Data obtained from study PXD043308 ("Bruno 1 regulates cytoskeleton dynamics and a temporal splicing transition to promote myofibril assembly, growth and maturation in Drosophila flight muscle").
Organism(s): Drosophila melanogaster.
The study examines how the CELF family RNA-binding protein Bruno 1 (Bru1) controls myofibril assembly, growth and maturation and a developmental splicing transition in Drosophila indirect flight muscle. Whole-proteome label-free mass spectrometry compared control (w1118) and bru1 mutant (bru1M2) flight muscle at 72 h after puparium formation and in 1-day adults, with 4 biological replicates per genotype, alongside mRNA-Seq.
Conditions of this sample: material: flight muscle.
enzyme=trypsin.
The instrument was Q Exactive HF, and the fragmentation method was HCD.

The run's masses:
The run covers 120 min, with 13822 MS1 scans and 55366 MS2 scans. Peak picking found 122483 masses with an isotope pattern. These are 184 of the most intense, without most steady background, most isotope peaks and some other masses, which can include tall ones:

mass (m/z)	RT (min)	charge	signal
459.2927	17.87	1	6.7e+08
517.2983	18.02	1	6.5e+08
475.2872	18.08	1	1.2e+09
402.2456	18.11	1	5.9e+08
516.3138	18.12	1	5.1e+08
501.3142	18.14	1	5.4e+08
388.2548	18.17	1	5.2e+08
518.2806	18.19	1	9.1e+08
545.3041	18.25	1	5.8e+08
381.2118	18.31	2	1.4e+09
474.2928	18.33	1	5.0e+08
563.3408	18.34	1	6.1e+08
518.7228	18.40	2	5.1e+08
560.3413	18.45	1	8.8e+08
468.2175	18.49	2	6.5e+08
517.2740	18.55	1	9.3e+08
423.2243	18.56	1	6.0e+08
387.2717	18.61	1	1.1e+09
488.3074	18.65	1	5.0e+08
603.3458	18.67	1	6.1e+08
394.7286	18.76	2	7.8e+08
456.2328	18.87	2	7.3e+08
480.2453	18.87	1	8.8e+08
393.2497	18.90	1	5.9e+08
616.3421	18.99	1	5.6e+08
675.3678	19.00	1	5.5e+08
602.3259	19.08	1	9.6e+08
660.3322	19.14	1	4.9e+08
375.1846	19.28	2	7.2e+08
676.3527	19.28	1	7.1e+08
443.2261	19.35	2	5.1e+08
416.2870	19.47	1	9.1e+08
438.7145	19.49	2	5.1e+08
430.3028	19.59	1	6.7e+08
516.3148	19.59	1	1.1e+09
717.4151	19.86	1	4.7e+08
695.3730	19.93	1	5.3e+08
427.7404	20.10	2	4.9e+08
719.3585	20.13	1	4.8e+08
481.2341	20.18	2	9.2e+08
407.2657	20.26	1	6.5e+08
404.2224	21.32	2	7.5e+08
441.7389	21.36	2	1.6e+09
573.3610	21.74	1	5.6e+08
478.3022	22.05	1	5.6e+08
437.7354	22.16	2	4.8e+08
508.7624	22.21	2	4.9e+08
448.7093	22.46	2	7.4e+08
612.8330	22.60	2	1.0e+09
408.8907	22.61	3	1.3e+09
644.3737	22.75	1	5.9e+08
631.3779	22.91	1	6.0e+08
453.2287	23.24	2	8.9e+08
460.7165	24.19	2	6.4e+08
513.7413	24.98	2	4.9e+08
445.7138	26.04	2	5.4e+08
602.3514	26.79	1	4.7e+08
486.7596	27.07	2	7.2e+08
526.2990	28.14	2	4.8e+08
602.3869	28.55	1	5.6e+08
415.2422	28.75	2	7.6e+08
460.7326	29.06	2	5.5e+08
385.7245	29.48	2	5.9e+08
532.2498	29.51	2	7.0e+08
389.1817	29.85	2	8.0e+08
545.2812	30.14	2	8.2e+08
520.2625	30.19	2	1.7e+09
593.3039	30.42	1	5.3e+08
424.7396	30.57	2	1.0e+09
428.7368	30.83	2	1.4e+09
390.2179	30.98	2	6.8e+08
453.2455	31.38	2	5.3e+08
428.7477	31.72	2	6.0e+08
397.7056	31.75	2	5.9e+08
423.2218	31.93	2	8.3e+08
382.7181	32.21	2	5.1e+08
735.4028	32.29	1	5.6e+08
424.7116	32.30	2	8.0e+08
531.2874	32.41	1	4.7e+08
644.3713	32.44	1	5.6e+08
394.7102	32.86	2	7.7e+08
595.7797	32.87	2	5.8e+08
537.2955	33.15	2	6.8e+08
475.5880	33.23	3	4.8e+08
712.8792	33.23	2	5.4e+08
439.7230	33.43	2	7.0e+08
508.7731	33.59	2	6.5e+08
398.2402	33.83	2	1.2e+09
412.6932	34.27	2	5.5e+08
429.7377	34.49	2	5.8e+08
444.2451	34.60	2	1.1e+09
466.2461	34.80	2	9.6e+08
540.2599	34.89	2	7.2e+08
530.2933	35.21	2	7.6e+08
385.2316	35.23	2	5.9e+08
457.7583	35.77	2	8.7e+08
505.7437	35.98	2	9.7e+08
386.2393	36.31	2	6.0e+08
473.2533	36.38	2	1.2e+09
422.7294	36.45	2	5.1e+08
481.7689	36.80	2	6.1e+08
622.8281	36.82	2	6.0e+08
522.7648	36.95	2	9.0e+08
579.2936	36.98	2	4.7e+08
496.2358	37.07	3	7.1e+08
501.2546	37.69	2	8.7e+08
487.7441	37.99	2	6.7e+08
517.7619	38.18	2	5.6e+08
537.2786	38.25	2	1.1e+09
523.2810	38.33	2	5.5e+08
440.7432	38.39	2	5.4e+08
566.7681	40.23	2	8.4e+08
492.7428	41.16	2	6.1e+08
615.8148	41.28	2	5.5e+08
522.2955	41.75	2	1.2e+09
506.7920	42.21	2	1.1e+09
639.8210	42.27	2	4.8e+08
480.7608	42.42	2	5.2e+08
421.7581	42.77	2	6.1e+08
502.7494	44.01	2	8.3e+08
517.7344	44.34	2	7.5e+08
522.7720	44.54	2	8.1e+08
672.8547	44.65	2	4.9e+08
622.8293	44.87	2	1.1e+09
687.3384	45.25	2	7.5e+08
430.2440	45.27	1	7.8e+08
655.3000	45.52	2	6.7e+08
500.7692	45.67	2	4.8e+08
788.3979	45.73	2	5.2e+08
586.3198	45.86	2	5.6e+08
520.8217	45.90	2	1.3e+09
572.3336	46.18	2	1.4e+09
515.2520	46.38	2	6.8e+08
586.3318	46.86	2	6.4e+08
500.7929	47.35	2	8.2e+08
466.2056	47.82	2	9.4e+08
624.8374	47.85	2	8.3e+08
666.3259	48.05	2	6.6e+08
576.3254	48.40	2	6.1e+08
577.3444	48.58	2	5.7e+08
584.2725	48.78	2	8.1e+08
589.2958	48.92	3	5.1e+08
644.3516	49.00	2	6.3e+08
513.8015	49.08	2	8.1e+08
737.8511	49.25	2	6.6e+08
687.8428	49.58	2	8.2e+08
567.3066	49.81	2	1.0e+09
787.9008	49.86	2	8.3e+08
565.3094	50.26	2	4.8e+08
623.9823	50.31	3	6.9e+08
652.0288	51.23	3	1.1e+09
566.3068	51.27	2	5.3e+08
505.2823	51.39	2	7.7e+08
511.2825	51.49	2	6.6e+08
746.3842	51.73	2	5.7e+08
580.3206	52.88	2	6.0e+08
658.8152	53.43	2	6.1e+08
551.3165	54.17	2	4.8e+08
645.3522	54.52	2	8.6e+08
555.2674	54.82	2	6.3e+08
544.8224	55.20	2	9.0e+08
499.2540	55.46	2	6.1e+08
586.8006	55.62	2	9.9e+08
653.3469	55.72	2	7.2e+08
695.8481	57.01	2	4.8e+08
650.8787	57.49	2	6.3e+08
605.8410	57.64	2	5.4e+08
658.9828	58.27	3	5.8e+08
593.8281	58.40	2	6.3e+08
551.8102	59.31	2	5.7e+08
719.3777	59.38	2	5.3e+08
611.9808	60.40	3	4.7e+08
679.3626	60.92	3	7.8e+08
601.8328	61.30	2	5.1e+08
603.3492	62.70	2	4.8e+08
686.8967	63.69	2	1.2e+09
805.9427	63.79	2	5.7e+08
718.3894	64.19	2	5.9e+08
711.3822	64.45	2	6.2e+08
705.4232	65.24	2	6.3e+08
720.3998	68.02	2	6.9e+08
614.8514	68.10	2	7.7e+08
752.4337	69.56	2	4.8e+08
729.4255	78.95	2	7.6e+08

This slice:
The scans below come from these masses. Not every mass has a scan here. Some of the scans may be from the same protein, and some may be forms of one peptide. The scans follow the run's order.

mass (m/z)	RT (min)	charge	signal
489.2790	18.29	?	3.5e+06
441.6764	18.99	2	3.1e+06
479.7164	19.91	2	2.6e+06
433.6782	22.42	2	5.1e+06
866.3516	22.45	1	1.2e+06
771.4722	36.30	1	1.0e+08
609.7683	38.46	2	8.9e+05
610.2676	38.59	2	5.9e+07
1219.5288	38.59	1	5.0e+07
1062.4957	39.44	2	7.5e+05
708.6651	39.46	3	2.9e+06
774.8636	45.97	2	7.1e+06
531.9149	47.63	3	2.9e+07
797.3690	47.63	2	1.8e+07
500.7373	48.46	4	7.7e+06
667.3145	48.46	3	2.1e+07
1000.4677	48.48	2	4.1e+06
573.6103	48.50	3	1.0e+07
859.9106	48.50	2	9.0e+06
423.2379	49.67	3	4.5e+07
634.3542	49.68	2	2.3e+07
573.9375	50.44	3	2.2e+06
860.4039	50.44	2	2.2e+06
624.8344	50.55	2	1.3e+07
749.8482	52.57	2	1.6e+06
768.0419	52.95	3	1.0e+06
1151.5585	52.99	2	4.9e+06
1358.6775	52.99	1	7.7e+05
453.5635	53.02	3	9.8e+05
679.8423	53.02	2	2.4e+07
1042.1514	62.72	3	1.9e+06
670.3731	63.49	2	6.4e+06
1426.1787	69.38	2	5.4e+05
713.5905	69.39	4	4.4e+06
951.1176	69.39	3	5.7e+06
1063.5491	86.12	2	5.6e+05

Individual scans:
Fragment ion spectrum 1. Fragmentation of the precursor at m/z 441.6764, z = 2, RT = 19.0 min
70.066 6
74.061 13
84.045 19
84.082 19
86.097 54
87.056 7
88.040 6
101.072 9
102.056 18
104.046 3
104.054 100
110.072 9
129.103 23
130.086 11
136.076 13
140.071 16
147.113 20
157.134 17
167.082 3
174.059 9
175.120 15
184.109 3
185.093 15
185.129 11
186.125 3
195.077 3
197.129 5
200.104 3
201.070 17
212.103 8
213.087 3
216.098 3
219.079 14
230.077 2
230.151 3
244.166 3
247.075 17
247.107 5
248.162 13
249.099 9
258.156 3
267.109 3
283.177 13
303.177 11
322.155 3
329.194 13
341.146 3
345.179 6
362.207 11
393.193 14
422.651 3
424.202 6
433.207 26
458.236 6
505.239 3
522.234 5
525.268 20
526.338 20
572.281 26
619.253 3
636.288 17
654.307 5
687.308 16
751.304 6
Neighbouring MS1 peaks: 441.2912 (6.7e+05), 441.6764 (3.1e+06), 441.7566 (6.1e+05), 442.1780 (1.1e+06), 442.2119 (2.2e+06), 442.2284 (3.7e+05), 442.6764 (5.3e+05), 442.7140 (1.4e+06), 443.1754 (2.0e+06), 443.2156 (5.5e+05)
Identified fragments: 84.045 = E-H2O immonium, 87.056 = N immonium, 88.040 = D immonium, 102.056 = E immonium, 104.054 = M immonium, 175.120 = y1, 219.079 = a2, 247.075 = b2, 258.156 = y2-CH4SO, 322.155 = y2, 329.194 = y3-CH4SO, 393.193 = y3, 458.236 = y4-CH4SO, 522.234 = y4, 572.281 = y5-CH4SO, 619.253 = y5-NH3, 636.288 = y5, 687.308 = y6-CH4SO, 751.304 = y6
Putative peptide: MDNEAM[+15.9949]R
Estimated confidence: 99%
Could also be: none
From: Bent, isoform I (bt, L0MN91)

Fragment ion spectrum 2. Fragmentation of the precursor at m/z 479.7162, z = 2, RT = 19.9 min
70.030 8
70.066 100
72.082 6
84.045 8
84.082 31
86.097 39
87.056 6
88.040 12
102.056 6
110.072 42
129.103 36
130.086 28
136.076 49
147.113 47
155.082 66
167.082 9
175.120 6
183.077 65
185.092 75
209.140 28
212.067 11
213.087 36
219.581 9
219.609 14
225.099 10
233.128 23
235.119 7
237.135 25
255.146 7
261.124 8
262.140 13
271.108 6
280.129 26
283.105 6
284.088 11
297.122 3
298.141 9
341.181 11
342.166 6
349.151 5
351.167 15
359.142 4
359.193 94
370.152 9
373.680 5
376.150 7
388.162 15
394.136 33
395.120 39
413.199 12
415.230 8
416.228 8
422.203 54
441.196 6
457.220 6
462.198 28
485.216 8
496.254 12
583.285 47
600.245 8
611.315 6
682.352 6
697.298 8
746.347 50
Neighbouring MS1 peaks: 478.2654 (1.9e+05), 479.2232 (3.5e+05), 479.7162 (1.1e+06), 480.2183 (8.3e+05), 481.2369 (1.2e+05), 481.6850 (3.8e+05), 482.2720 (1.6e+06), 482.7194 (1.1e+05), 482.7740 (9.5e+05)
Identified fragments: 70.066 = P immonium, 84.082 = K-NH3 immonium, 88.040 = a1, 110.072 = H immonium, 129.103 = y1-H2O, 130.086 = y1-NH3, 136.076 = Y immonium, 147.113 = y1, 185.092 = a2, 213.087 = b2, 225.099 = int SH, 233.128 = int PY-CO, 235.119 = int HP, 261.124 = int PY, 262.140 = y2, 341.181 = y3-H2O, 342.166 = y3-NH3, 349.151 = b6++, 359.193 = y3, 370.152 = int YSH-H2O, 373.680 = y6++, 376.150 = b3, 388.162 = int YSH, 413.199 = y7-H2O++, 422.203 = y7++, 485.216 = int PYSH, 496.254 = y4, 583.285 = y5, 600.245 = b5, 697.298 = b6, 746.347 = y6
Putative peptide: DPYSHPDK
Estimated confidence: 99%
Could also be: none
From: Bent, isoform I (bt, L0MN91)

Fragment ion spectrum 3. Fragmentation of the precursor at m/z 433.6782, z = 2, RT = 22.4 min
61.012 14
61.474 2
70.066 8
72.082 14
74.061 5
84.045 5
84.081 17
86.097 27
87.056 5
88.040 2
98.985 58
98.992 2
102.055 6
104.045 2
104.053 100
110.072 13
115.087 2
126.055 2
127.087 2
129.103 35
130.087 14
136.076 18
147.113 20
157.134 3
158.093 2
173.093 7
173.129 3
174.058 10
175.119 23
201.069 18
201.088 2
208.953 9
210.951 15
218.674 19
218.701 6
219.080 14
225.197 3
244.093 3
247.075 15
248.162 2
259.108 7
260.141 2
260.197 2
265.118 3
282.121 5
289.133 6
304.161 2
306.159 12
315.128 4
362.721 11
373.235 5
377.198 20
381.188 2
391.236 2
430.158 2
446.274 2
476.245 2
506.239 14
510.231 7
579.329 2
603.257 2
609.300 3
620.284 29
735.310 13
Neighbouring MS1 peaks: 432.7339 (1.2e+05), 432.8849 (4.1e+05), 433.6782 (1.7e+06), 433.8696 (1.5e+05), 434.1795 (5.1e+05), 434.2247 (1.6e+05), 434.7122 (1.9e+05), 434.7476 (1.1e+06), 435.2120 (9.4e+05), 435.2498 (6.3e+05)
Compared with scan 1, this peptide measures about 16.00 Da lighter. Recurring here: scan 1's b2 and y1. Shifted by that mass: scan 1's y2 to 306.159, y3 to 377.198, y4 to 506.239, y5 to 620.284, y6 to 735.310.
Identified fragments: 84.045 = E-H2O immonium, 87.056 = N immonium, 88.040 = D immonium, 102.055 = E immonium, 104.053 = M immonium, 158.093 = y1-NH3, 175.119 = y1, 219.080 = a2, 247.075 = b2, 289.133 = y2-NH3, 306.159 = y2, 315.128 = int NEA, 377.198 = y3, 430.158 = int DNEA, 506.239 = y4, 603.257 = y5-NH3, 620.284 = y5, 735.310 = y6
Putative peptide: MDNEAMR
Estimated confidence: 99%
Could also be: none
From: Bent, isoform I (bt, L0MN91)

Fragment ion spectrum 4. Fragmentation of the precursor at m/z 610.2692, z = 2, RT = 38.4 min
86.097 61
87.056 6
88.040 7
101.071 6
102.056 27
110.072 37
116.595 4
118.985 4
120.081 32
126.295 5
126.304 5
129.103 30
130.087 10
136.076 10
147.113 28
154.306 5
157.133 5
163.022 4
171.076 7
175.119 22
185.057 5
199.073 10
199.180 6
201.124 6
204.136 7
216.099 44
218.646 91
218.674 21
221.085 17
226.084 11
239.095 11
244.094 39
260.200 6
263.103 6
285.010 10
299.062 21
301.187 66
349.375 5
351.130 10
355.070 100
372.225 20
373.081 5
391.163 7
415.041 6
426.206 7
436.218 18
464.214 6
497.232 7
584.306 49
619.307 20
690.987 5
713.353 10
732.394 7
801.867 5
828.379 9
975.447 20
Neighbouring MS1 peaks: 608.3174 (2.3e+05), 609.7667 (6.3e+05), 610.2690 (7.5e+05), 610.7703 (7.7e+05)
Identified fragments: 87.056 = a1, 88.040 = D immonium, 102.056 = E immonium, 120.081 = F immonium, 129.103 = y1-H2O, 130.087 = y1-NH3, 147.113 = y1, 204.136 = y2, 216.099 = a2, 226.084 = b2-H2O, 244.094 = b2, 301.187 = y3, 372.225 = y4, 391.163 = b3, 584.306 = y6, 713.353 = y7, 828.379 = y8, 975.447 = y9
Putative peptide: NEFDEPDAPGK with an M+1 precursor
Estimated confidence: 99%
Could also be: none
From: Bent, isoform I (bt, L0MN91)

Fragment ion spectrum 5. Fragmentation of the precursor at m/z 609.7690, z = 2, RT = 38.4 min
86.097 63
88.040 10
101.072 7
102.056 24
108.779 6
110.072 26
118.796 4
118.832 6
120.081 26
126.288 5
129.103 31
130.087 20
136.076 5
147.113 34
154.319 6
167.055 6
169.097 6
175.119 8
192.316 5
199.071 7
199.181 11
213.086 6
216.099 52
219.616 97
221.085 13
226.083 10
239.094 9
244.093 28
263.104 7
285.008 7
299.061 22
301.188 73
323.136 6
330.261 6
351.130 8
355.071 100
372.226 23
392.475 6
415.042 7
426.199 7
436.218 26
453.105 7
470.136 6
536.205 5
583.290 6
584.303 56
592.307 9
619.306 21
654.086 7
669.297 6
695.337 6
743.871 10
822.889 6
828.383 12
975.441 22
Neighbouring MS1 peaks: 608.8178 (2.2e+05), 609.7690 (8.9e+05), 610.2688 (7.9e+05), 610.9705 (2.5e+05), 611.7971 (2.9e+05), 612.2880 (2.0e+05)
Identified fragments: 88.040 = D immonium, 102.056 = E immonium, 120.081 = F immonium, 129.103 = y1-H2O, 130.087 = y1-NH3, 147.113 = y1, 216.099 = a2, 226.083 = b2-H2O, 244.093 = b2, 301.188 = y3, 372.226 = y4, 584.303 = y6, 695.337 = y7-H2O, 828.383 = y8, 975.441 = y9
Putative peptide: NEFDEPDAPGK
Estimated confidence: 99%
Could also be: none
From: Bent, isoform I (bt, L0MN91)

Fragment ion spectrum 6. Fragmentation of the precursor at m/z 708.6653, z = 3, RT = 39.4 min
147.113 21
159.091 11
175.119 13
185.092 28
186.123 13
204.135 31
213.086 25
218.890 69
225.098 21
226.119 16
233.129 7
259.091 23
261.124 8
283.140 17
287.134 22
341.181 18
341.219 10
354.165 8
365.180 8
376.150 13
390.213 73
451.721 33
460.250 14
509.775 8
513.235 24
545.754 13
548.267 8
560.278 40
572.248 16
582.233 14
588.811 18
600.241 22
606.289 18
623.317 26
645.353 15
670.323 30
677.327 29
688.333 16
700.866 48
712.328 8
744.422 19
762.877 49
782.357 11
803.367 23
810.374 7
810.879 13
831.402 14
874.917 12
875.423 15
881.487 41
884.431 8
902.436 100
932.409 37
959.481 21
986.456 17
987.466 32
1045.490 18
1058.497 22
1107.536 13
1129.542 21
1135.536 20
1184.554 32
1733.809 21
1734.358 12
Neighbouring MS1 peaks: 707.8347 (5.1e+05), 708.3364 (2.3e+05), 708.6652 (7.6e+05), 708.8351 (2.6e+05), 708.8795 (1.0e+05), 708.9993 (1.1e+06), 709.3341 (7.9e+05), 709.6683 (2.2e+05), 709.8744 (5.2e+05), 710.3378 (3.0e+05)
Compared with scan 2, the neutral mass is about 1165.56 Da heavier. Shared peaks include that scan's b2, b3, b5 and y1.
Identified fragments: 147.113 = y1, 159.091 = W immonium, 185.092 = a2, 186.123 = y2-H2O, 204.135 = y2, 213.086 = b2, 283.140 = int PGQ, 341.181 = int PDK, 376.150 = b3, 390.213 = y3, 451.721 = y8++, 572.248 = a5, 582.233 = b5-H2O, 600.241 = b5, 606.289 = y5, 623.317 = int PDKPGQ, 670.323 = y18+++, 677.327 = y6, 762.877 = y14++, 810.374 = b15++, 810.879 = b15++ M+1, 831.402 = y15++, 874.917 = y16++, 875.423 = y16++ M+1, 884.431 = y8-H2O, 902.436 = y8, 1184.554 = y11
Putative peptide: DPYSHPDKPGQPQATDWGK
Estimated confidence: 99%
Could also be: none
From: Bent, isoform I (bt, L0MN91)

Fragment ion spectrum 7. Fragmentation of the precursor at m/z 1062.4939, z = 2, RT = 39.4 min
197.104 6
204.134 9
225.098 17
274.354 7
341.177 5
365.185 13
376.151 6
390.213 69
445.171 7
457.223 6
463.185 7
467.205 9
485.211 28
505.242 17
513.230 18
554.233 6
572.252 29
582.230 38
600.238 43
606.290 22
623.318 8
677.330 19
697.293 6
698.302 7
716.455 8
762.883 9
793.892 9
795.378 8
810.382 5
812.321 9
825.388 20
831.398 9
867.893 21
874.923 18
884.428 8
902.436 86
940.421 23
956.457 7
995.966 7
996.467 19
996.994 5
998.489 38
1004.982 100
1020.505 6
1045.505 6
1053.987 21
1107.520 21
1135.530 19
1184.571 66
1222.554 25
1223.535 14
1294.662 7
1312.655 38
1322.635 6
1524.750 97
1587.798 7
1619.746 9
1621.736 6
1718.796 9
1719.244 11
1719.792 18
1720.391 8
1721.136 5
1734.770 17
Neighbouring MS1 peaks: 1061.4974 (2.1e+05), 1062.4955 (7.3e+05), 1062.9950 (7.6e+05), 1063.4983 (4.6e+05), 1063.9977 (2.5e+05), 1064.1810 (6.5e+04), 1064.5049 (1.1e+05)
Same neutral mass as scan 6, in a different charge state and at about the same time. Recurring here: scan 6's y3, y5, y6, y8, y11, y14++, y15++ and y16++.
Identified fragments: 197.104 = int SH-CO, 204.134 = y2, 225.098 = int SH, 376.151 = b3, 390.213 = y3, 445.171 = b4-H2O, 463.185 = b4, 505.242 = y4, 513.230 = int PQATD, 582.230 = b5-H2O, 600.238 = b5, 606.290 = y5, 623.318 = int PDKPGQ, 677.330 = y6, 697.293 = b6, 762.883 = y14++, 810.382 = b15++, 812.321 = b7, 831.398 = y15++, 867.893 = b16++, 874.923 = y16++, 884.428 = y8-H2O, 902.436 = y8, 940.421 = b8, 956.457 = y17++, 995.966 = y18-H2O++, 996.467 = y18-NH3++, 1004.982 = y18++, 1053.987 = p-NH3++, 1184.571 = y11, 1222.554 = b11, 1294.662 = y12-H2O, 1312.655 = y12, 1524.750 = y14, 1619.746 = b15, 1734.770 = b16
Putative peptide: DPYSHPDKPGQPQATDWGK
Estimated confidence: 99%
Could also be: none
From: Bent, isoform I (bt, L0MN91)

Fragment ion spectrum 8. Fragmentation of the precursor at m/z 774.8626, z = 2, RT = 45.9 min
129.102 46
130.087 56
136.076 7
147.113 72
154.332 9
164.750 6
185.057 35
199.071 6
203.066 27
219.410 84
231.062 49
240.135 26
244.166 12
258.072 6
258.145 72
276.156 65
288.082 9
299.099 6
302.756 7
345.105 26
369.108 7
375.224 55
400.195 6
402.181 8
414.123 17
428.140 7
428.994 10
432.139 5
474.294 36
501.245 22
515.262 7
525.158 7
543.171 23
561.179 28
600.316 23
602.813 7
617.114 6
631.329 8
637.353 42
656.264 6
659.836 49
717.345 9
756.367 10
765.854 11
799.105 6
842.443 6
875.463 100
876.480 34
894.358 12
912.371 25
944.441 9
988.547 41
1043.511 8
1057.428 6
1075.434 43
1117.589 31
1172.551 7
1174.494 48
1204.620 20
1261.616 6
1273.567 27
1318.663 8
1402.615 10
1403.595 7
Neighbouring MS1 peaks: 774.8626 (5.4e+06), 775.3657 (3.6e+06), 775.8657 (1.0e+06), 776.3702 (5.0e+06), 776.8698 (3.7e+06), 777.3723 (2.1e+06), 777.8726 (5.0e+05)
Identified fragments: 129.102 = y1-H2O, 130.087 = y1-NH3, 136.076 = Y immonium, 147.113 = y1, 203.066 = a2, 231.062 = b2, 258.145 = y2-H2O, 276.156 = y2, 288.082 = b3, 345.105 = b4, 375.224 = y3, 400.195 = int HYV, 402.181 = int THY, 414.123 = b5-H2O, 432.139 = b5, 474.294 = y4, 501.245 = int THYV, 515.262 = int ITHY, 543.171 = b6-H2O, 561.179 = b6, 602.813 = y10++, 631.329 = y11++, 637.353 = y5, 659.836 = y12++, 717.345 = y13++, 765.854 = p-H2O++, 875.463 = y7, 894.358 = b9-H2O, 912.371 = b9, 988.547 = y8, 1057.428 = b10-H2O, 1075.434 = b10, 1117.589 = y9, 1174.494 = b11, 1204.620 = y10, 1273.567 = b12, 1318.663 = y12, 1402.615 = b13
Putative peptide: DDGGSEITHYVVEK
Estimated confidence: 99%
Could also be: none
From: Bent, isoform I (bt, L0MN91)

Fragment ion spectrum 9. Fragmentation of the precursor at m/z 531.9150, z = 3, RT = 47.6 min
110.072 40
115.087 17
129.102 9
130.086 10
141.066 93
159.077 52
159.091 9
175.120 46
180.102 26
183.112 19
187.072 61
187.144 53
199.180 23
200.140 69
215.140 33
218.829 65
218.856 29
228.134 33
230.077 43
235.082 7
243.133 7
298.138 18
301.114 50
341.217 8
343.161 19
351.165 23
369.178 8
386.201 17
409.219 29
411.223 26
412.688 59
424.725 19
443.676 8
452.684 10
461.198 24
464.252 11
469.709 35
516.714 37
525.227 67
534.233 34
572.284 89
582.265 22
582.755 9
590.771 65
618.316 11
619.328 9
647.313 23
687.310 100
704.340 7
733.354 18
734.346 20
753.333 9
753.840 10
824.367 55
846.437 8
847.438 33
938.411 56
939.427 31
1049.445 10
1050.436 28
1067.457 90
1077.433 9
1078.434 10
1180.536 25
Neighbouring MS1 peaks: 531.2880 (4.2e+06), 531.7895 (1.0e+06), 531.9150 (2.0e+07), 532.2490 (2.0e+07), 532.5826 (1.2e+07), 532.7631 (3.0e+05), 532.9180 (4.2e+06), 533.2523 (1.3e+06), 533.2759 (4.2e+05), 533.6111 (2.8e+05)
Identified fragments: 110.072 = H immonium, 159.077 = a2, 175.120 = y1, 187.072 = b2, 200.140 = int NL-CO, 215.140 = int IE-CO, 228.134 = int NL, 230.077 = int DN, 243.133 = int IE, 301.114 = b3, 341.217 = int NLI, 343.161 = int DNL, 409.219 = y3, 412.688 = y6++, 461.198 = y7-NH3++, 469.709 = y7++, 525.227 = y8-H2O++, 534.233 = y8++, 572.284 = y4, 582.265 = y9-NH3++, 590.771 = y9++, 647.313 = y10++, 687.310 = y5, 704.340 = y11++, 753.333 = b7-NH3, 824.367 = y6, 938.411 = y7, 1049.445 = y8-H2O, 1050.436 = y8-NH3, 1067.457 = y8, 1180.536 = y9
Putative peptide: ADNLIENHDYSFR
Estimated confidence: 99%
Could also be: none
From: Bent, isoform I (bt, L0MN91)

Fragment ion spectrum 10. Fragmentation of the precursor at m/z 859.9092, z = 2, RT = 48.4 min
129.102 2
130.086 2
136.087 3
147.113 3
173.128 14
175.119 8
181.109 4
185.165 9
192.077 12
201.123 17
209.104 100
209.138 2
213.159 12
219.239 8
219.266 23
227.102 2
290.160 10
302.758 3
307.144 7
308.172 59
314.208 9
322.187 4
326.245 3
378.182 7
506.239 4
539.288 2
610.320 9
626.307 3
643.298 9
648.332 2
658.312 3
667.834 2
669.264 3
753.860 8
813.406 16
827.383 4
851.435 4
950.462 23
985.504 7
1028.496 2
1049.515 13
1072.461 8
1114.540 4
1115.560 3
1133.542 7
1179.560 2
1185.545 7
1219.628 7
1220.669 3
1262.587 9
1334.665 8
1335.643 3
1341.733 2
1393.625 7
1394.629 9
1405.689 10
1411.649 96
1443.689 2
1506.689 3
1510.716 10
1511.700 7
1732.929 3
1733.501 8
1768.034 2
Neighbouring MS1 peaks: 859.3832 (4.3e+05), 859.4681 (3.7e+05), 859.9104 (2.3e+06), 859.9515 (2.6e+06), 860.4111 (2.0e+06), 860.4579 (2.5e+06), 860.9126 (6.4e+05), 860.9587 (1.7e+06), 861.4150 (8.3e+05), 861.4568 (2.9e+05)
Identified fragments: 175.119 = y1, 181.109 = a2, 209.104 = b2, 227.102 = int PE, 290.160 = b3-H2O, 308.172 = b3, 322.187 = y2, 1072.461 = y9, 1185.545 = y10, 1393.625 = y12-H2O, 1394.629 = y12-NH3, 1411.649 = y12, 1510.716 = y13
Putative peptide: AHVPELTNGGEYEFR
Estimated confidence: 90%
Could also be: none
From: Bent, isoform I (bt, L0MN91)

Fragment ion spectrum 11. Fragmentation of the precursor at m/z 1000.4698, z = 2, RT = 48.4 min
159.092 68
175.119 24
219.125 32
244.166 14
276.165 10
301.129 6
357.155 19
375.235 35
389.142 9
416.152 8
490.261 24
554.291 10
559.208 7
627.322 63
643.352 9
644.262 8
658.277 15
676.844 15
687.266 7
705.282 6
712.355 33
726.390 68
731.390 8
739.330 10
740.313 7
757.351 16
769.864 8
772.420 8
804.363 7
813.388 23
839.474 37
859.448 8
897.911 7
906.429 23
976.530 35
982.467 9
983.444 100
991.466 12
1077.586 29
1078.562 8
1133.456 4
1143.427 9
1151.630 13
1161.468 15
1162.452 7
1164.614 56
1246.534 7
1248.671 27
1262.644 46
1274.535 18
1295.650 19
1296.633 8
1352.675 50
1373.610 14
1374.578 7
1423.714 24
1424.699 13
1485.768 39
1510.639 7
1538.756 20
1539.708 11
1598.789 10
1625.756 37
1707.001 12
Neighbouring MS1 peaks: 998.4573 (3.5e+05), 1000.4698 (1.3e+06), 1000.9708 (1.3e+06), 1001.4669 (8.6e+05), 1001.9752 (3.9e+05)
Identified fragments: 159.092 = W immonium, 175.119 = y1, 276.165 = y2, 357.155 = b3-H2O, 375.235 = y3, 490.261 = y4, 559.208 = b5-H2O, 627.322 = y5, 676.844 = y12++, 687.266 = b7-H2O, 705.282 = b7, 712.355 = y13++, 726.390 = y6, 769.864 = y14++, 813.388 = y15++, 839.474 = y7, 897.911 = y16-NH3++, 906.429 = y16++, 976.530 = y8, 991.466 = p-H2O++, 1077.586 = y9, 1161.468 = b11, 1164.614 = y10, 1274.535 = b12, 1295.650 = y11, 1352.675 = y12, 1373.610 = b13, 1423.714 = y13, 1538.756 = y14, 1625.756 = y15
Putative peptide: STWSDAGMSTHIVHDVTR
Estimated confidence: 99%
Could also be: none
From: Bent, isoform I (bt, L0MN91)

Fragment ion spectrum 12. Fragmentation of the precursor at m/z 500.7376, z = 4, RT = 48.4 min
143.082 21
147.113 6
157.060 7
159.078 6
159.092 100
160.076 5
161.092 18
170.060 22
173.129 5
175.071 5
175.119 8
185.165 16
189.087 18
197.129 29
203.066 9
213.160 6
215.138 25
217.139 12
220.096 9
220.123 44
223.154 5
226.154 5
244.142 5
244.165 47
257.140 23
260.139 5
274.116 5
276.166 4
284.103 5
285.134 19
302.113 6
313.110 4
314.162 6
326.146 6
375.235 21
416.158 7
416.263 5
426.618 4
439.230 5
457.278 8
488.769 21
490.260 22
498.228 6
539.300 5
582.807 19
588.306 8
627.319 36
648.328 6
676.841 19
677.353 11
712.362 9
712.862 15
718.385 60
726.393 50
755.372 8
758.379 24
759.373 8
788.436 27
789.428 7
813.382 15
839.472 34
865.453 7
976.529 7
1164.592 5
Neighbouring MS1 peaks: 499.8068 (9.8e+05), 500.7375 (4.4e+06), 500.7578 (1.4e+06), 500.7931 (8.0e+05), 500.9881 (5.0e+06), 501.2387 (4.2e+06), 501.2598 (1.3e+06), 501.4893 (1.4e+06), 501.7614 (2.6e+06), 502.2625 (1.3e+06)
The same neutral mass as scan 11, in a different charge state and at about the same time. Recurring here: that scan's y4, y5, y6, y7, y8, y12++, y13++ and y15++.
Identified fragments: 159.092 = W immonium, 161.092 = a2, 175.071 = int SD-CO, 175.119 = y1, 185.165 = int IV-CO, 189.087 = b2, 203.066 = int SD, 213.160 = int IV, 274.116 = int WS, 276.166 = y2, 314.162 = y5++, 326.146 = int STH, 375.235 = y3, 439.230 = int STHI, 488.769 = y8++, 490.260 = y4, 539.300 = y9++, 582.807 = y10++, 627.319 = y5, 648.328 = y11++, 676.841 = y12++, 712.362 = y13++, 712.862 = y13++ M+1, 726.393 = y6, 813.382 = y15++, 839.472 = y7, 976.529 = y8
Putative peptide: STWSDAGMSTHIVHDVTR
Estimated confidence: 99%
Could also be: none
From: Bent, isoform I (bt, L0MN91)

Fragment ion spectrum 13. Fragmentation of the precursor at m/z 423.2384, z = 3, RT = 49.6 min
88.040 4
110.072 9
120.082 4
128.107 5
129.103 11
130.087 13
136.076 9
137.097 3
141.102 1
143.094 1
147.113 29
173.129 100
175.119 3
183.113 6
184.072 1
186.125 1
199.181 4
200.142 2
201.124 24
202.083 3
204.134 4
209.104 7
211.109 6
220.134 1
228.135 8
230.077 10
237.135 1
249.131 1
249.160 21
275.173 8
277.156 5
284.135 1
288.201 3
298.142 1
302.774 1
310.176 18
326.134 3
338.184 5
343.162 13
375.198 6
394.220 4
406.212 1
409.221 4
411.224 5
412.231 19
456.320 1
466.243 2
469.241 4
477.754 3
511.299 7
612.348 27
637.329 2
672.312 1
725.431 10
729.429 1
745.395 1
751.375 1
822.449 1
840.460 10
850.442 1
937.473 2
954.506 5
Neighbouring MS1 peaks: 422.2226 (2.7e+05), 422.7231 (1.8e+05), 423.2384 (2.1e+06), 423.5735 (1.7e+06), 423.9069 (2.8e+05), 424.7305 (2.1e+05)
Identified fragments: 88.040 = D immonium, 110.072 = H immonium, 129.103 = y1-H2O, 130.087 = y1-NH3, 147.113 = y1, 173.129 = a2, 183.113 = b2-H2O, 186.125 = y2-H2O, 200.142 = int LN-CO, 201.124 = b2, 202.083 = int ND-CO, 204.134 = y2, 209.104 = int HA, 228.135 = int LN, 230.077 = int ND, 237.135 = int VH, 275.173 = y3, 338.184 = int TVH, 343.162 = int LND, 394.220 = y4-H2O, 409.221 = int TVHA, 411.224 = b4-NH3, 412.231 = y4, 469.241 = y9-NH3++, 477.754 = y9++, 511.299 = y5, 612.348 = y6, 725.431 = y7, 822.449 = y8-H2O, 840.460 = y8, 937.473 = y9-NH3, 954.506 = y9
Putative peptide: SLLNDITVHAGK
Estimated confidence: 99%
Could also be: none
From: Bent, isoform I (bt, L0MN91)

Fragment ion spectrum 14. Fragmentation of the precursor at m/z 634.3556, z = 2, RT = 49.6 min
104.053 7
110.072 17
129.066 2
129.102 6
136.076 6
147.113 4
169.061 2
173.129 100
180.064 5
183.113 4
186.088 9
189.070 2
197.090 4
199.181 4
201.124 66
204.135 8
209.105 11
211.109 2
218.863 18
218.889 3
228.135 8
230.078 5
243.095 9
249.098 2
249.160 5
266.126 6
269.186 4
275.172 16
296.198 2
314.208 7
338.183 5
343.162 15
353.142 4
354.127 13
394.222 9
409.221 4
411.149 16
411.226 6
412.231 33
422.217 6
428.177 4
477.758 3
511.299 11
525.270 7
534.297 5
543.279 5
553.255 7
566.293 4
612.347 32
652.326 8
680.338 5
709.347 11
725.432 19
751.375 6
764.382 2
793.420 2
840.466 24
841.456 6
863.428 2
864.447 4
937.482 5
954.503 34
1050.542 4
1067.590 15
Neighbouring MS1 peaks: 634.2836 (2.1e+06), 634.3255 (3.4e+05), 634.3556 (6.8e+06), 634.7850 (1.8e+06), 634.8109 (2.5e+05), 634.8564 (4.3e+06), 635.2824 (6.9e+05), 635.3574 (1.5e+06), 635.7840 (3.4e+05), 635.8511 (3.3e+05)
Same neutral mass as scan 13, in a different charge state and at about the same time. Recurring here: scan 13's y3, y4, y5, y6, y7, y8, y9 and y9++.
Identified fragments: 110.072 = H immonium, 129.066 = int AG, 129.102 = y1-H2O, 147.113 = y1, 173.129 = a2, 183.113 = b2-H2O, 201.124 = b2, 204.135 = y2, 209.105 = int HA, 228.135 = int LN, 230.078 = int ND, 266.126 = int HAG, 275.172 = y3, 296.198 = b3-H2O, 314.208 = b3, 338.183 = int TVH, 343.162 = int LND, 394.222 = y4-H2O, 409.221 = int TVHA, 411.226 = b4-NH3, 412.231 = y4, 477.758 = y9++, 511.299 = y5, 525.270 = b5-H2O, 534.297 = y10++, 543.279 = b5, 612.347 = y6, 725.432 = y7, 840.466 = y8, 937.482 = y9-NH3, 954.503 = y9, 1067.590 = y10
Putative peptide: SLLNDITVHAGK
Estimated confidence: 99%
Could also be: none
From: Bent, isoform I (bt, L0MN91)

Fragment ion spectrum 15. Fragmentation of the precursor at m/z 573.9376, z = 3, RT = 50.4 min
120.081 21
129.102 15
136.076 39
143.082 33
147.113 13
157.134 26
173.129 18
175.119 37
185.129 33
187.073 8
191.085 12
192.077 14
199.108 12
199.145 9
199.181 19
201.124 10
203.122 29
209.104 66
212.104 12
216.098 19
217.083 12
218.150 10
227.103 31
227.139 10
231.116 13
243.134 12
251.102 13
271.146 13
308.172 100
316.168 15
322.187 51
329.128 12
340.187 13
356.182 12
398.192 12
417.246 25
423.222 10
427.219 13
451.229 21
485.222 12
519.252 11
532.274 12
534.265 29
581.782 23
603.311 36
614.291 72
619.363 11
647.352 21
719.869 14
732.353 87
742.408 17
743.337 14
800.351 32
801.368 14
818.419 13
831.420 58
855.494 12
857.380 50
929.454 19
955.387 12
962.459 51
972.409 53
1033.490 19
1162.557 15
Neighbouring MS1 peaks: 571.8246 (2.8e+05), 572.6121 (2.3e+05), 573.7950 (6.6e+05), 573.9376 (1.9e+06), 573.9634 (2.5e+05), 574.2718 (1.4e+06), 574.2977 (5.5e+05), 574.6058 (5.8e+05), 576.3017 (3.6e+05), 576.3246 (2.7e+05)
Relative to scan 10, the neutral mass is about 0.99 Da heavier. Recurring here: scan 10's b2, b3, y1 and y2.
Identified fragments: 120.081 = F immonium, 136.076 = Y immonium, 175.119 = y1, 209.104 = b2, 308.172 = b3, 322.187 = y2, 340.187 = int PEL, 451.229 = y3, 534.265 = b5, 614.291 = y4, 647.352 = b6, 743.337 = y5, 800.351 = y6, 857.380 = y7, 955.387 = y8-NH3, 972.409 = y8
Putative peptide: AHVPELTN[+0.9840]GGEYEFR
Estimated confidence: 90%
Could also be: none
From: Bent, isoform I (bt, L0MN91)

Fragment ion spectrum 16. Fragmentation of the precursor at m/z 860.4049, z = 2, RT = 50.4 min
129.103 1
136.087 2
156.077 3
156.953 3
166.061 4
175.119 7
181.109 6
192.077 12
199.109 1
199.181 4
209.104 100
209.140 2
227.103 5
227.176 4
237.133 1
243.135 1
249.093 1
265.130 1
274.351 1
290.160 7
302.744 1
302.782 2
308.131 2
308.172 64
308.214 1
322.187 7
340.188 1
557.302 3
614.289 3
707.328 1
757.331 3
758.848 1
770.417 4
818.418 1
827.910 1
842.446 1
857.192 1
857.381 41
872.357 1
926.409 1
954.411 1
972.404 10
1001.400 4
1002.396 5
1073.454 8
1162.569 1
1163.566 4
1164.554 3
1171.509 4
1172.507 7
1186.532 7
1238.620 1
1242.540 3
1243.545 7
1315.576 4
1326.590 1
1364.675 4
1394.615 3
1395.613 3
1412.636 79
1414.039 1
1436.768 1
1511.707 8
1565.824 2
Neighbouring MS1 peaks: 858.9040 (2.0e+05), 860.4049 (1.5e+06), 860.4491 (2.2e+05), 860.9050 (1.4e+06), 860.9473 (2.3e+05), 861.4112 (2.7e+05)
Same neutral mass as scan 15, in a different charge state and at about the same time. Recurring here: that scan's b2, b3, y1, y2, y4, y7 and y8.
Identified fragments: 175.119 = y1, 181.109 = a2, 199.109 = int PE-CO, 209.104 = b2, 209.140 = int HV-CO, 227.103 = int PE, 237.133 = int HV, 243.135 = int EL, 290.160 = b3-H2O, 308.172 = b3, 322.187 = y2, 340.188 = int PEL, 614.289 = y4, 857.381 = y7, 972.404 = y8, 1073.454 = y9, 1186.532 = y10, 1315.576 = y11, 1394.615 = y12-H2O, 1395.613 = y12-NH3, 1412.636 = y12, 1511.707 = y13
Putative peptide: AHVPELTN[+0.9840]GGEYEFR
Estimated confidence: 99%
Could also be: none
From: Bent, isoform I (bt, L0MN91)

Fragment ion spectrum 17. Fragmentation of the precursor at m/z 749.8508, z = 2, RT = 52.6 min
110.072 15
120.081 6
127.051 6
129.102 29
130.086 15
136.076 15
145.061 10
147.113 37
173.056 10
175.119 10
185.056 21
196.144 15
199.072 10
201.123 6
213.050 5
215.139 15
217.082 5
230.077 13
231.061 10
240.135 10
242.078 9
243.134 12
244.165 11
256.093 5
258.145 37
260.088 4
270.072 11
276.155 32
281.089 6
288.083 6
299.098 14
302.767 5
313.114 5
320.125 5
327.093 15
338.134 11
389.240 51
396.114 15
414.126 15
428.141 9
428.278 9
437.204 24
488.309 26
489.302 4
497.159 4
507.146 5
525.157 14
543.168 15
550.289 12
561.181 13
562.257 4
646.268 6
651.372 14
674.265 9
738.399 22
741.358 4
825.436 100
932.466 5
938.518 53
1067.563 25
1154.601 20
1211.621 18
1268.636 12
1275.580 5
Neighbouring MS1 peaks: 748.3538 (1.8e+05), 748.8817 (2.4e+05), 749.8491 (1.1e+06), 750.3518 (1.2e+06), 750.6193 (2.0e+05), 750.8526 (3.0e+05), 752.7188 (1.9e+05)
Identified fragments: 127.051 = int GS-H2O, 129.102 = y1-H2O, 130.086 = y1-NH3, 136.076 = Y immonium, 145.061 = int GS, 147.113 = y1, 173.056 = int N[+0.9840]G, 199.072 = int SE-H2O, 201.123 = int IS, 213.050 = b2-H2O, 215.139 = int EI-CO, 217.082 = int SE, 230.077 = int N[+0.9840]GG, 231.061 = b2, 243.134 = int EI, 258.145 = y2-H2O, 260.088 = a3, 270.072 = b3-H2O, 276.155 = y2, 288.083 = b3, 320.125 = int SSY-H2O, 327.093 = b4-H2O, 338.134 = int SSY, 389.240 = y3, 414.126 = b5-H2O, 437.204 = int SSYV, 488.309 = y4, 543.168 = b6-H2O, 561.181 = b6, 646.268 = a7, 651.372 = y5, 674.265 = b7, 738.399 = y6, 825.436 = y7, 938.518 = y8, 1067.563 = y9, 1154.601 = y10, 1211.621 = y11, 1268.636 = y12
Putative peptide: DN[+0.9840]GGSEISSYVIEK
Estimated confidence: 95%
Could also be: none
From: Bent, isoform I (bt, L0MN91)

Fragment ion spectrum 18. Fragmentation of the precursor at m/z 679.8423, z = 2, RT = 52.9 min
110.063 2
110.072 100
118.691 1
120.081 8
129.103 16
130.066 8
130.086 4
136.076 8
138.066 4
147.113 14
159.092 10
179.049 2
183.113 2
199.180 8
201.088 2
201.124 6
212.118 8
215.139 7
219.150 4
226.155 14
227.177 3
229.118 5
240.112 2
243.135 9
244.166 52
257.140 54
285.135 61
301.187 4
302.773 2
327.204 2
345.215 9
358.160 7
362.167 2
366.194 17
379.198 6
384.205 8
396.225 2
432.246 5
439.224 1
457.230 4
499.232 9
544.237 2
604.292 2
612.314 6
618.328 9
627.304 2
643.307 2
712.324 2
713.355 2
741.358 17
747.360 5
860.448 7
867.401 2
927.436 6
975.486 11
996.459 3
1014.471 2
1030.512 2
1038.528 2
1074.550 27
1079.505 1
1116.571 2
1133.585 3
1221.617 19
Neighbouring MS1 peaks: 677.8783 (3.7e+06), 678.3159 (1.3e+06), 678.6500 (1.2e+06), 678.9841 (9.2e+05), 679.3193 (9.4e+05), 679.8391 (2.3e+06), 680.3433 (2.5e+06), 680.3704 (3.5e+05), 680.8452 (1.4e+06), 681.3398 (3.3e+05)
Identified fragments: 110.072 = H immonium, 120.081 = F immonium, 129.103 = y1-H2O, 130.086 = y1-NH3, 147.113 = y1, 159.092 = W immonium, 201.124 = int DL-CO, 215.139 = int LE-CO, 226.155 = y2-H2O, 229.118 = int DL, 243.135 = int LE, 244.166 = y2, 257.140 = a2, 285.135 = b2, 327.204 = y3-H2O, 345.215 = y3, 358.160 = int DLE, 366.194 = b3-H2O, 384.205 = b3, 432.246 = y4, 457.230 = int VDLE, 499.232 = b4, 544.237 = int DLEW, 612.314 = b5, 618.328 = y5, 741.358 = b6, 747.360 = y6, 860.448 = y7, 927.436 = b7, 975.486 = y8, 996.459 = b8-H2O, 1014.471 = b8, 1074.550 = y9, 1221.617 = y10
Putative peptide: HFVDLEWSTPK
Estimated confidence: 99%
Could also be: none
From: Bent, isoform I (bt, L0MN91)

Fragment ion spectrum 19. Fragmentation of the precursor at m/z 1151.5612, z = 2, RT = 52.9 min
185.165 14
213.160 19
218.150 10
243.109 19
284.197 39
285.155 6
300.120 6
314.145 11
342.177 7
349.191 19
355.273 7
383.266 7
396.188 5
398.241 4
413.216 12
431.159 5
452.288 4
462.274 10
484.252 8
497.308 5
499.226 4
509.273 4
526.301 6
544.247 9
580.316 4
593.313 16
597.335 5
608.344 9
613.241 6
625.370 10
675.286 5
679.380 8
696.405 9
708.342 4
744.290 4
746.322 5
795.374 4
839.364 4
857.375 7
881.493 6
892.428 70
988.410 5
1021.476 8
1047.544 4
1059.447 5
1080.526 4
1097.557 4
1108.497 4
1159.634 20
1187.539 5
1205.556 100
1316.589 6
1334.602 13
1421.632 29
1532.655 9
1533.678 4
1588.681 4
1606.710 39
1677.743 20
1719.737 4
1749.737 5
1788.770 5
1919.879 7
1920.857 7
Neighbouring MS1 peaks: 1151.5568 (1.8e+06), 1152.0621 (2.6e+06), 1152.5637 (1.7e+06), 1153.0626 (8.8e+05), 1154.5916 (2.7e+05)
Identified fragments: 185.165 = a2, 213.160 = b2, 218.150 = y2, 243.109 = int NQ, 284.197 = b3, 285.155 = int AVN, 300.120 = int PSD, 314.145 = int NQA, 342.177 = int VNQ, 349.191 = y3, 355.273 = a4, 383.266 = b4, 398.241 = int IAVN, 413.216 = int AVNQ, 431.159 = int PSDM, 462.274 = y4, 497.308 = b5, 544.247 = int PSDMI, 593.313 = y5, 608.344 = b6-NH3, 625.370 = b6, 675.286 = int PSDMIM, 679.380 = b7-NH3, 696.405 = b7, 708.342 = y6, 795.374 = y7, 881.493 = b9, 892.428 = y8, 1021.476 = y9, 1080.526 = b11-NH3, 1097.557 = b11, 1108.497 = y10, 1187.539 = y11-H2O, 1205.556 = y11, 1316.589 = y12-H2O, 1334.602 = y12, 1421.632 = y13, 1532.655 = y14-NH3, 1606.710 = y15, 1677.743 = y16, 1788.770 = y17-NH3
Putative peptide: VIAVNQAGQSEPSEPSDMIMAK
Estimated confidence: 99%
Could also be: none
From: Bent, isoform I (bt, L0MN91)

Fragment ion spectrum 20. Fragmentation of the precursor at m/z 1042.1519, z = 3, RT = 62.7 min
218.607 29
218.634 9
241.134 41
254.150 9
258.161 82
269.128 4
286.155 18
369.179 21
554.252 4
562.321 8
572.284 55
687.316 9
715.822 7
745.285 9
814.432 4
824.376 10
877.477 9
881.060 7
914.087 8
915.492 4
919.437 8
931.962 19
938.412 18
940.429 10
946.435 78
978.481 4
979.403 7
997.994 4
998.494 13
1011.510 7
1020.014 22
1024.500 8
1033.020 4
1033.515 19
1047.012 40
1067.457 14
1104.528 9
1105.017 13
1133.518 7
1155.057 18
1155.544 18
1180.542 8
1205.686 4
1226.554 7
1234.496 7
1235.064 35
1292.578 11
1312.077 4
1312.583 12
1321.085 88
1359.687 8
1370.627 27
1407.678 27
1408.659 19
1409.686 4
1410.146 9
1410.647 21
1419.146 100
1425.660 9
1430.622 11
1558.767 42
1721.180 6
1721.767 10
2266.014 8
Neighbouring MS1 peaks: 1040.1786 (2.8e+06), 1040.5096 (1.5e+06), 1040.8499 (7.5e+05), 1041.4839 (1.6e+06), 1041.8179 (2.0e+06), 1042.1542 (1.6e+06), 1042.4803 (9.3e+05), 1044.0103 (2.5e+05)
Identified fragments: 254.150 = int PVG, 258.161 = a2, 286.155 = b2, 369.179 = int PVGD, 572.284 = y4, 687.316 = y5, 824.376 = y6, 914.087 = y23+++, 931.962 = y15++, 938.412 = y7, 946.435 = y24+++, 1047.012 = y17++, 1067.457 = y8, 1104.528 = y18++, 1155.057 = y19++, 1180.542 = y9, 1226.554 = y20-NH3++, 1235.064 = y20++, 1292.578 = y21++, 1312.077 = y22-H2O++, 1312.583 = y22-NH3++, 1321.085 = y22++, 1370.627 = y23++, 1407.678 = y11, 1410.146 = y24-H2O++, 1410.647 = y24-NH3++, 1419.146 = y24++
Putative peptide: WVPVGDC[+57.0215]TDTEIRADNLIENHDYSFR with an M+2 precursor
Estimated confidence: 99%
Could also be: none
From: Bent, isoform I (bt, L0MN91)

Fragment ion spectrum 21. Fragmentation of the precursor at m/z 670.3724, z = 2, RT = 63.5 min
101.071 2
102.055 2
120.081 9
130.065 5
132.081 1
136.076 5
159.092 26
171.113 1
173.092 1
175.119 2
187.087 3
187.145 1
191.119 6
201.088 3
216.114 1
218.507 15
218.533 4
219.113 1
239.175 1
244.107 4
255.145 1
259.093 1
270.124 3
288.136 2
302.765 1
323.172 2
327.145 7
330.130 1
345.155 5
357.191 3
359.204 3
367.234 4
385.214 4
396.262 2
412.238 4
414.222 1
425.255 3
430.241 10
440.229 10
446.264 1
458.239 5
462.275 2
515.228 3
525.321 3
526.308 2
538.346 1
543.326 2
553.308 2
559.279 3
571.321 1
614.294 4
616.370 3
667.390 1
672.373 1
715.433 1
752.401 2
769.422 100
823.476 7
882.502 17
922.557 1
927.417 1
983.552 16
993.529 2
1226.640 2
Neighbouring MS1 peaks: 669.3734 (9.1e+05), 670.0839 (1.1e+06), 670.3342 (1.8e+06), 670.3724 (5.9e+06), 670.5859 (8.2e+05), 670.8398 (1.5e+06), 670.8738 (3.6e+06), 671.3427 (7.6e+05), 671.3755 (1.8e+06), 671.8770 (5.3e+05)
Identified fragments: 102.055 = E immonium, 159.092 = W immonium, 171.113 = b2, 173.092 = int EA-CO, 175.119 = y1, 201.088 = int EA, 216.114 = int GW-CO, 244.107 = int GW, 255.145 = y2-NH3, 270.124 = int WT-H2O, 288.136 = int WT, 327.145 = int GWT-H2O, 345.155 = int GWT, 357.191 = b3, 359.204 = y3, 385.214 = y7++, 430.241 = y4, 440.229 = b4-H2O, 458.239 = b4, 543.326 = a5, 553.308 = b5-H2O, 559.279 = y5, 571.321 = b5, 672.373 = y6, 752.401 = y7-NH3, 769.422 = y7, 882.502 = y8, 983.552 = y9, 1226.640 = y11
Putative peptide: LGWTLPIEASPR
Estimated confidence: 99%
Could also be: none
From: Bent, isoform I (bt, L0MN91)

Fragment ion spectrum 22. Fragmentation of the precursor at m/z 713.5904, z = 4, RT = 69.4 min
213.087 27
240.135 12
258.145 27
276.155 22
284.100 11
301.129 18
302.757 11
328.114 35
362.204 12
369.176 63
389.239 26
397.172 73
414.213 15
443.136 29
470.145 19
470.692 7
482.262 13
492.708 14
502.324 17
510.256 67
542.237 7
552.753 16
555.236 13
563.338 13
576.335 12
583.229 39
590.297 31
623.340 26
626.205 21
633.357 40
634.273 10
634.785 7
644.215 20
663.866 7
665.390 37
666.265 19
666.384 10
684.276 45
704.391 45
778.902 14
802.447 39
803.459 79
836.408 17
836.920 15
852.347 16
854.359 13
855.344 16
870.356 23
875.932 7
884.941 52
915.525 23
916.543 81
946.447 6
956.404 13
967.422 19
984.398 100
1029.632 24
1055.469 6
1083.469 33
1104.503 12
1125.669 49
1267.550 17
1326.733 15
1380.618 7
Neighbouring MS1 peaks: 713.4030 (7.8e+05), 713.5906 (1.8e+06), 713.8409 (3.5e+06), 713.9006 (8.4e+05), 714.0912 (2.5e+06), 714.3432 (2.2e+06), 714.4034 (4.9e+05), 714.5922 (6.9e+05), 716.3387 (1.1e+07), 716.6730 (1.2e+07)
Identified fragments: 213.087 = int PD, 258.145 = y2-H2O, 276.155 = y2, 301.129 = int WN, 328.114 = int PDD, 389.239 = y3, 414.213 = int LHY, 470.145 = b4, 492.708 = b8++, 502.324 = y4, 542.237 = b9++, 555.236 = a5, 563.338 = y9++, 583.229 = b5, 590.297 = y16+++, 665.390 = y5, 666.265 = b6-H2O, 684.276 = b6, 778.902 = y14++, 802.447 = y6, 836.408 = y15++, 852.347 = b7-H2O, 870.356 = b7, 875.932 = y16-H2O++, 884.941 = y16++, 915.525 = y7, 956.404 = a8, 984.398 = b8, 1055.469 = a9, 1083.469 = b9, 1125.669 = y9, 1326.733 = y12
Putative peptide: DGC[+57.0215]HLTWNVPDDDGGSPILHYIIEK
Estimated confidence: 99%
Could also be: none
From: Bent, isoform I (bt, L0MN91)

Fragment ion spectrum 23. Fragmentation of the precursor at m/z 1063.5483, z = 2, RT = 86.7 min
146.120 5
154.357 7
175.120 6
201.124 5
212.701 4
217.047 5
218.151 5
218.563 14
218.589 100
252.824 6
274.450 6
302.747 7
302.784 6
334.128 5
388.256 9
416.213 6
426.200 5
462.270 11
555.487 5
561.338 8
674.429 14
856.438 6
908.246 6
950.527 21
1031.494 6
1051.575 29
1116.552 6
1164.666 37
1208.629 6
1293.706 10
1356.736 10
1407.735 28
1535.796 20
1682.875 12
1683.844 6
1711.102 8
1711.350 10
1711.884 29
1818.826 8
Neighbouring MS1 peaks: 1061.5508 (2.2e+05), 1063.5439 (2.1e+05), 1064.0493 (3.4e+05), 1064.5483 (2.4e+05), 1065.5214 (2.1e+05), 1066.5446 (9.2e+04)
Identified fragments: 175.120 = y1, 201.124 = int SL, 426.200 = b5-H2O, 462.270 = y4, 561.338 = y5, 674.429 = y6, 950.527 = y8, 1051.575 = y9, 1164.666 = y10, 1293.706 = y11, 1407.735 = y12, 1535.796 = y13, 1682.875 = y14
Putative peptide: GESGLFQNELTFEIVSSLR
Estimated confidence: 99%
Could also be: none
From: Bent, isoform I (bt, L0MN91)

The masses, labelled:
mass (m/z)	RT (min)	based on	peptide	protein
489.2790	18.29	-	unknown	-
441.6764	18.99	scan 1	MDNEAM[+15.9949]R	Bent, isoform I (L0MN91)
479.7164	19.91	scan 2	DPYSHPDK	Bent, isoform I (L0MN91)
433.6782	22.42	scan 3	MDNEAMR	Bent, isoform I (L0MN91)
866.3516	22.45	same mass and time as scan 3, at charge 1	MDNEAMR	Bent, isoform I (L0MN91)
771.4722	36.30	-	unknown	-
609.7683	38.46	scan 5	NEFDEPDAPGK	Bent, isoform I (L0MN91)
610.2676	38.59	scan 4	NEFDEPDAPGK with an M+1 precursor	Bent, isoform I (L0MN91)
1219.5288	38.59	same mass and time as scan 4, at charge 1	NEFDEPDAPGK with an M+1 precursor	Bent, isoform I (L0MN91)
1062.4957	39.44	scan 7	DPYSHPDKPGQPQATDWGK	Bent, isoform I (L0MN91)
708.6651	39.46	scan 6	DPYSHPDKPGQPQATDWGK	Bent, isoform I (L0MN91)
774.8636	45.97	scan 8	DDGGSEITHYVVEK	Bent, isoform I (L0MN91)
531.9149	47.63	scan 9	ADNLIENHDYSFR	Bent, isoform I (L0MN91)
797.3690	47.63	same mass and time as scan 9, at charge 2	ADNLIENHDYSFR	Bent, isoform I (L0MN91)
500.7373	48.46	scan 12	STWSDAGMSTHIVHDVTR	Bent, isoform I (L0MN91)
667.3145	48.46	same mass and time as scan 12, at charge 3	STWSDAGMSTHIVHDVTR	Bent, isoform I (L0MN91)
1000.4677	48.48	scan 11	STWSDAGMSTHIVHDVTR	Bent, isoform I (L0MN91)
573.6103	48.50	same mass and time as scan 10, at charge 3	AHVPELTNGGEYEFR	Bent, isoform I (L0MN91)
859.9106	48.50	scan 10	AHVPELTNGGEYEFR	Bent, isoform I (L0MN91)
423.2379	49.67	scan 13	SLLNDITVHAGK	Bent, isoform I (L0MN91)
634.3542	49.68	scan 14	SLLNDITVHAGK	Bent, isoform I (L0MN91)
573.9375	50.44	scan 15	AHVPELTN[+0.9840]GGEYEFR	Bent, isoform I (L0MN91)
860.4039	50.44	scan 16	AHVPELTN[+0.9840]GGEYEFR	Bent, isoform I (L0MN91)
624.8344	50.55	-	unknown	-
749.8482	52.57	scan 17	DN[+0.9840]GGSEISSYVIEK	Bent, isoform I (L0MN91)
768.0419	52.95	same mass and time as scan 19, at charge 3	VIAVNQAGQSEPSEPSDMIMAK	Bent, isoform I (L0MN91)
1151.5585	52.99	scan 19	VIAVNQAGQSEPSEPSDMIMAK	Bent, isoform I (L0MN91)
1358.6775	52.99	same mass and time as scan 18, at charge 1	HFVDLEWSTPK	Bent, isoform I (L0MN91)
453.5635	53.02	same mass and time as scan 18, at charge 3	HFVDLEWSTPK	Bent, isoform I (L0MN91)
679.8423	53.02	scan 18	HFVDLEWSTPK	Bent, isoform I (L0MN91)
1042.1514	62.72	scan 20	WVPVGDC[+57.0215]TDTEIRADNLIENHDYSFR with an M+2 precursor	Bent, isoform I (L0MN91)
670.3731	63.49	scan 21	LGWTLPIEASPR	Bent, isoform I (L0MN91)
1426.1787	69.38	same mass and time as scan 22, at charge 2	DGC[+57.0215]HLTWNVPDDDGGSPILHYIIEK	Bent, isoform I (L0MN91)
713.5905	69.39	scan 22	DGC[+57.0215]HLTWNVPDDDGGSPILHYIIEK	Bent, isoform I (L0MN91)
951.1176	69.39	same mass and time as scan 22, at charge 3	DGC[+57.0215]HLTWNVPDDDGGSPILHYIIEK	Bent, isoform I (L0MN91)
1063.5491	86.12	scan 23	GESGLFQNELTFEIVSSLR	Bent, isoform I (L0MN91)

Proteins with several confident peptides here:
- Scans 1, 2, 3, 4, 5, 6, 7, 8, 9, 10, 11, 12, 13, 14, 15, 16, 17, 18, 19, 20, 21, 22 and 23: 16 peptides of Bent, isoform I (bt, L0MN91). These scans cover residues 5329-5375, 5398-5427, 5461-5475, 5508-5519, 5521-5532, 5550-5568, 5612-5636, 5642-5659, 5692-5702, 5771-5792 and 5917-5930 of its 8866 residues.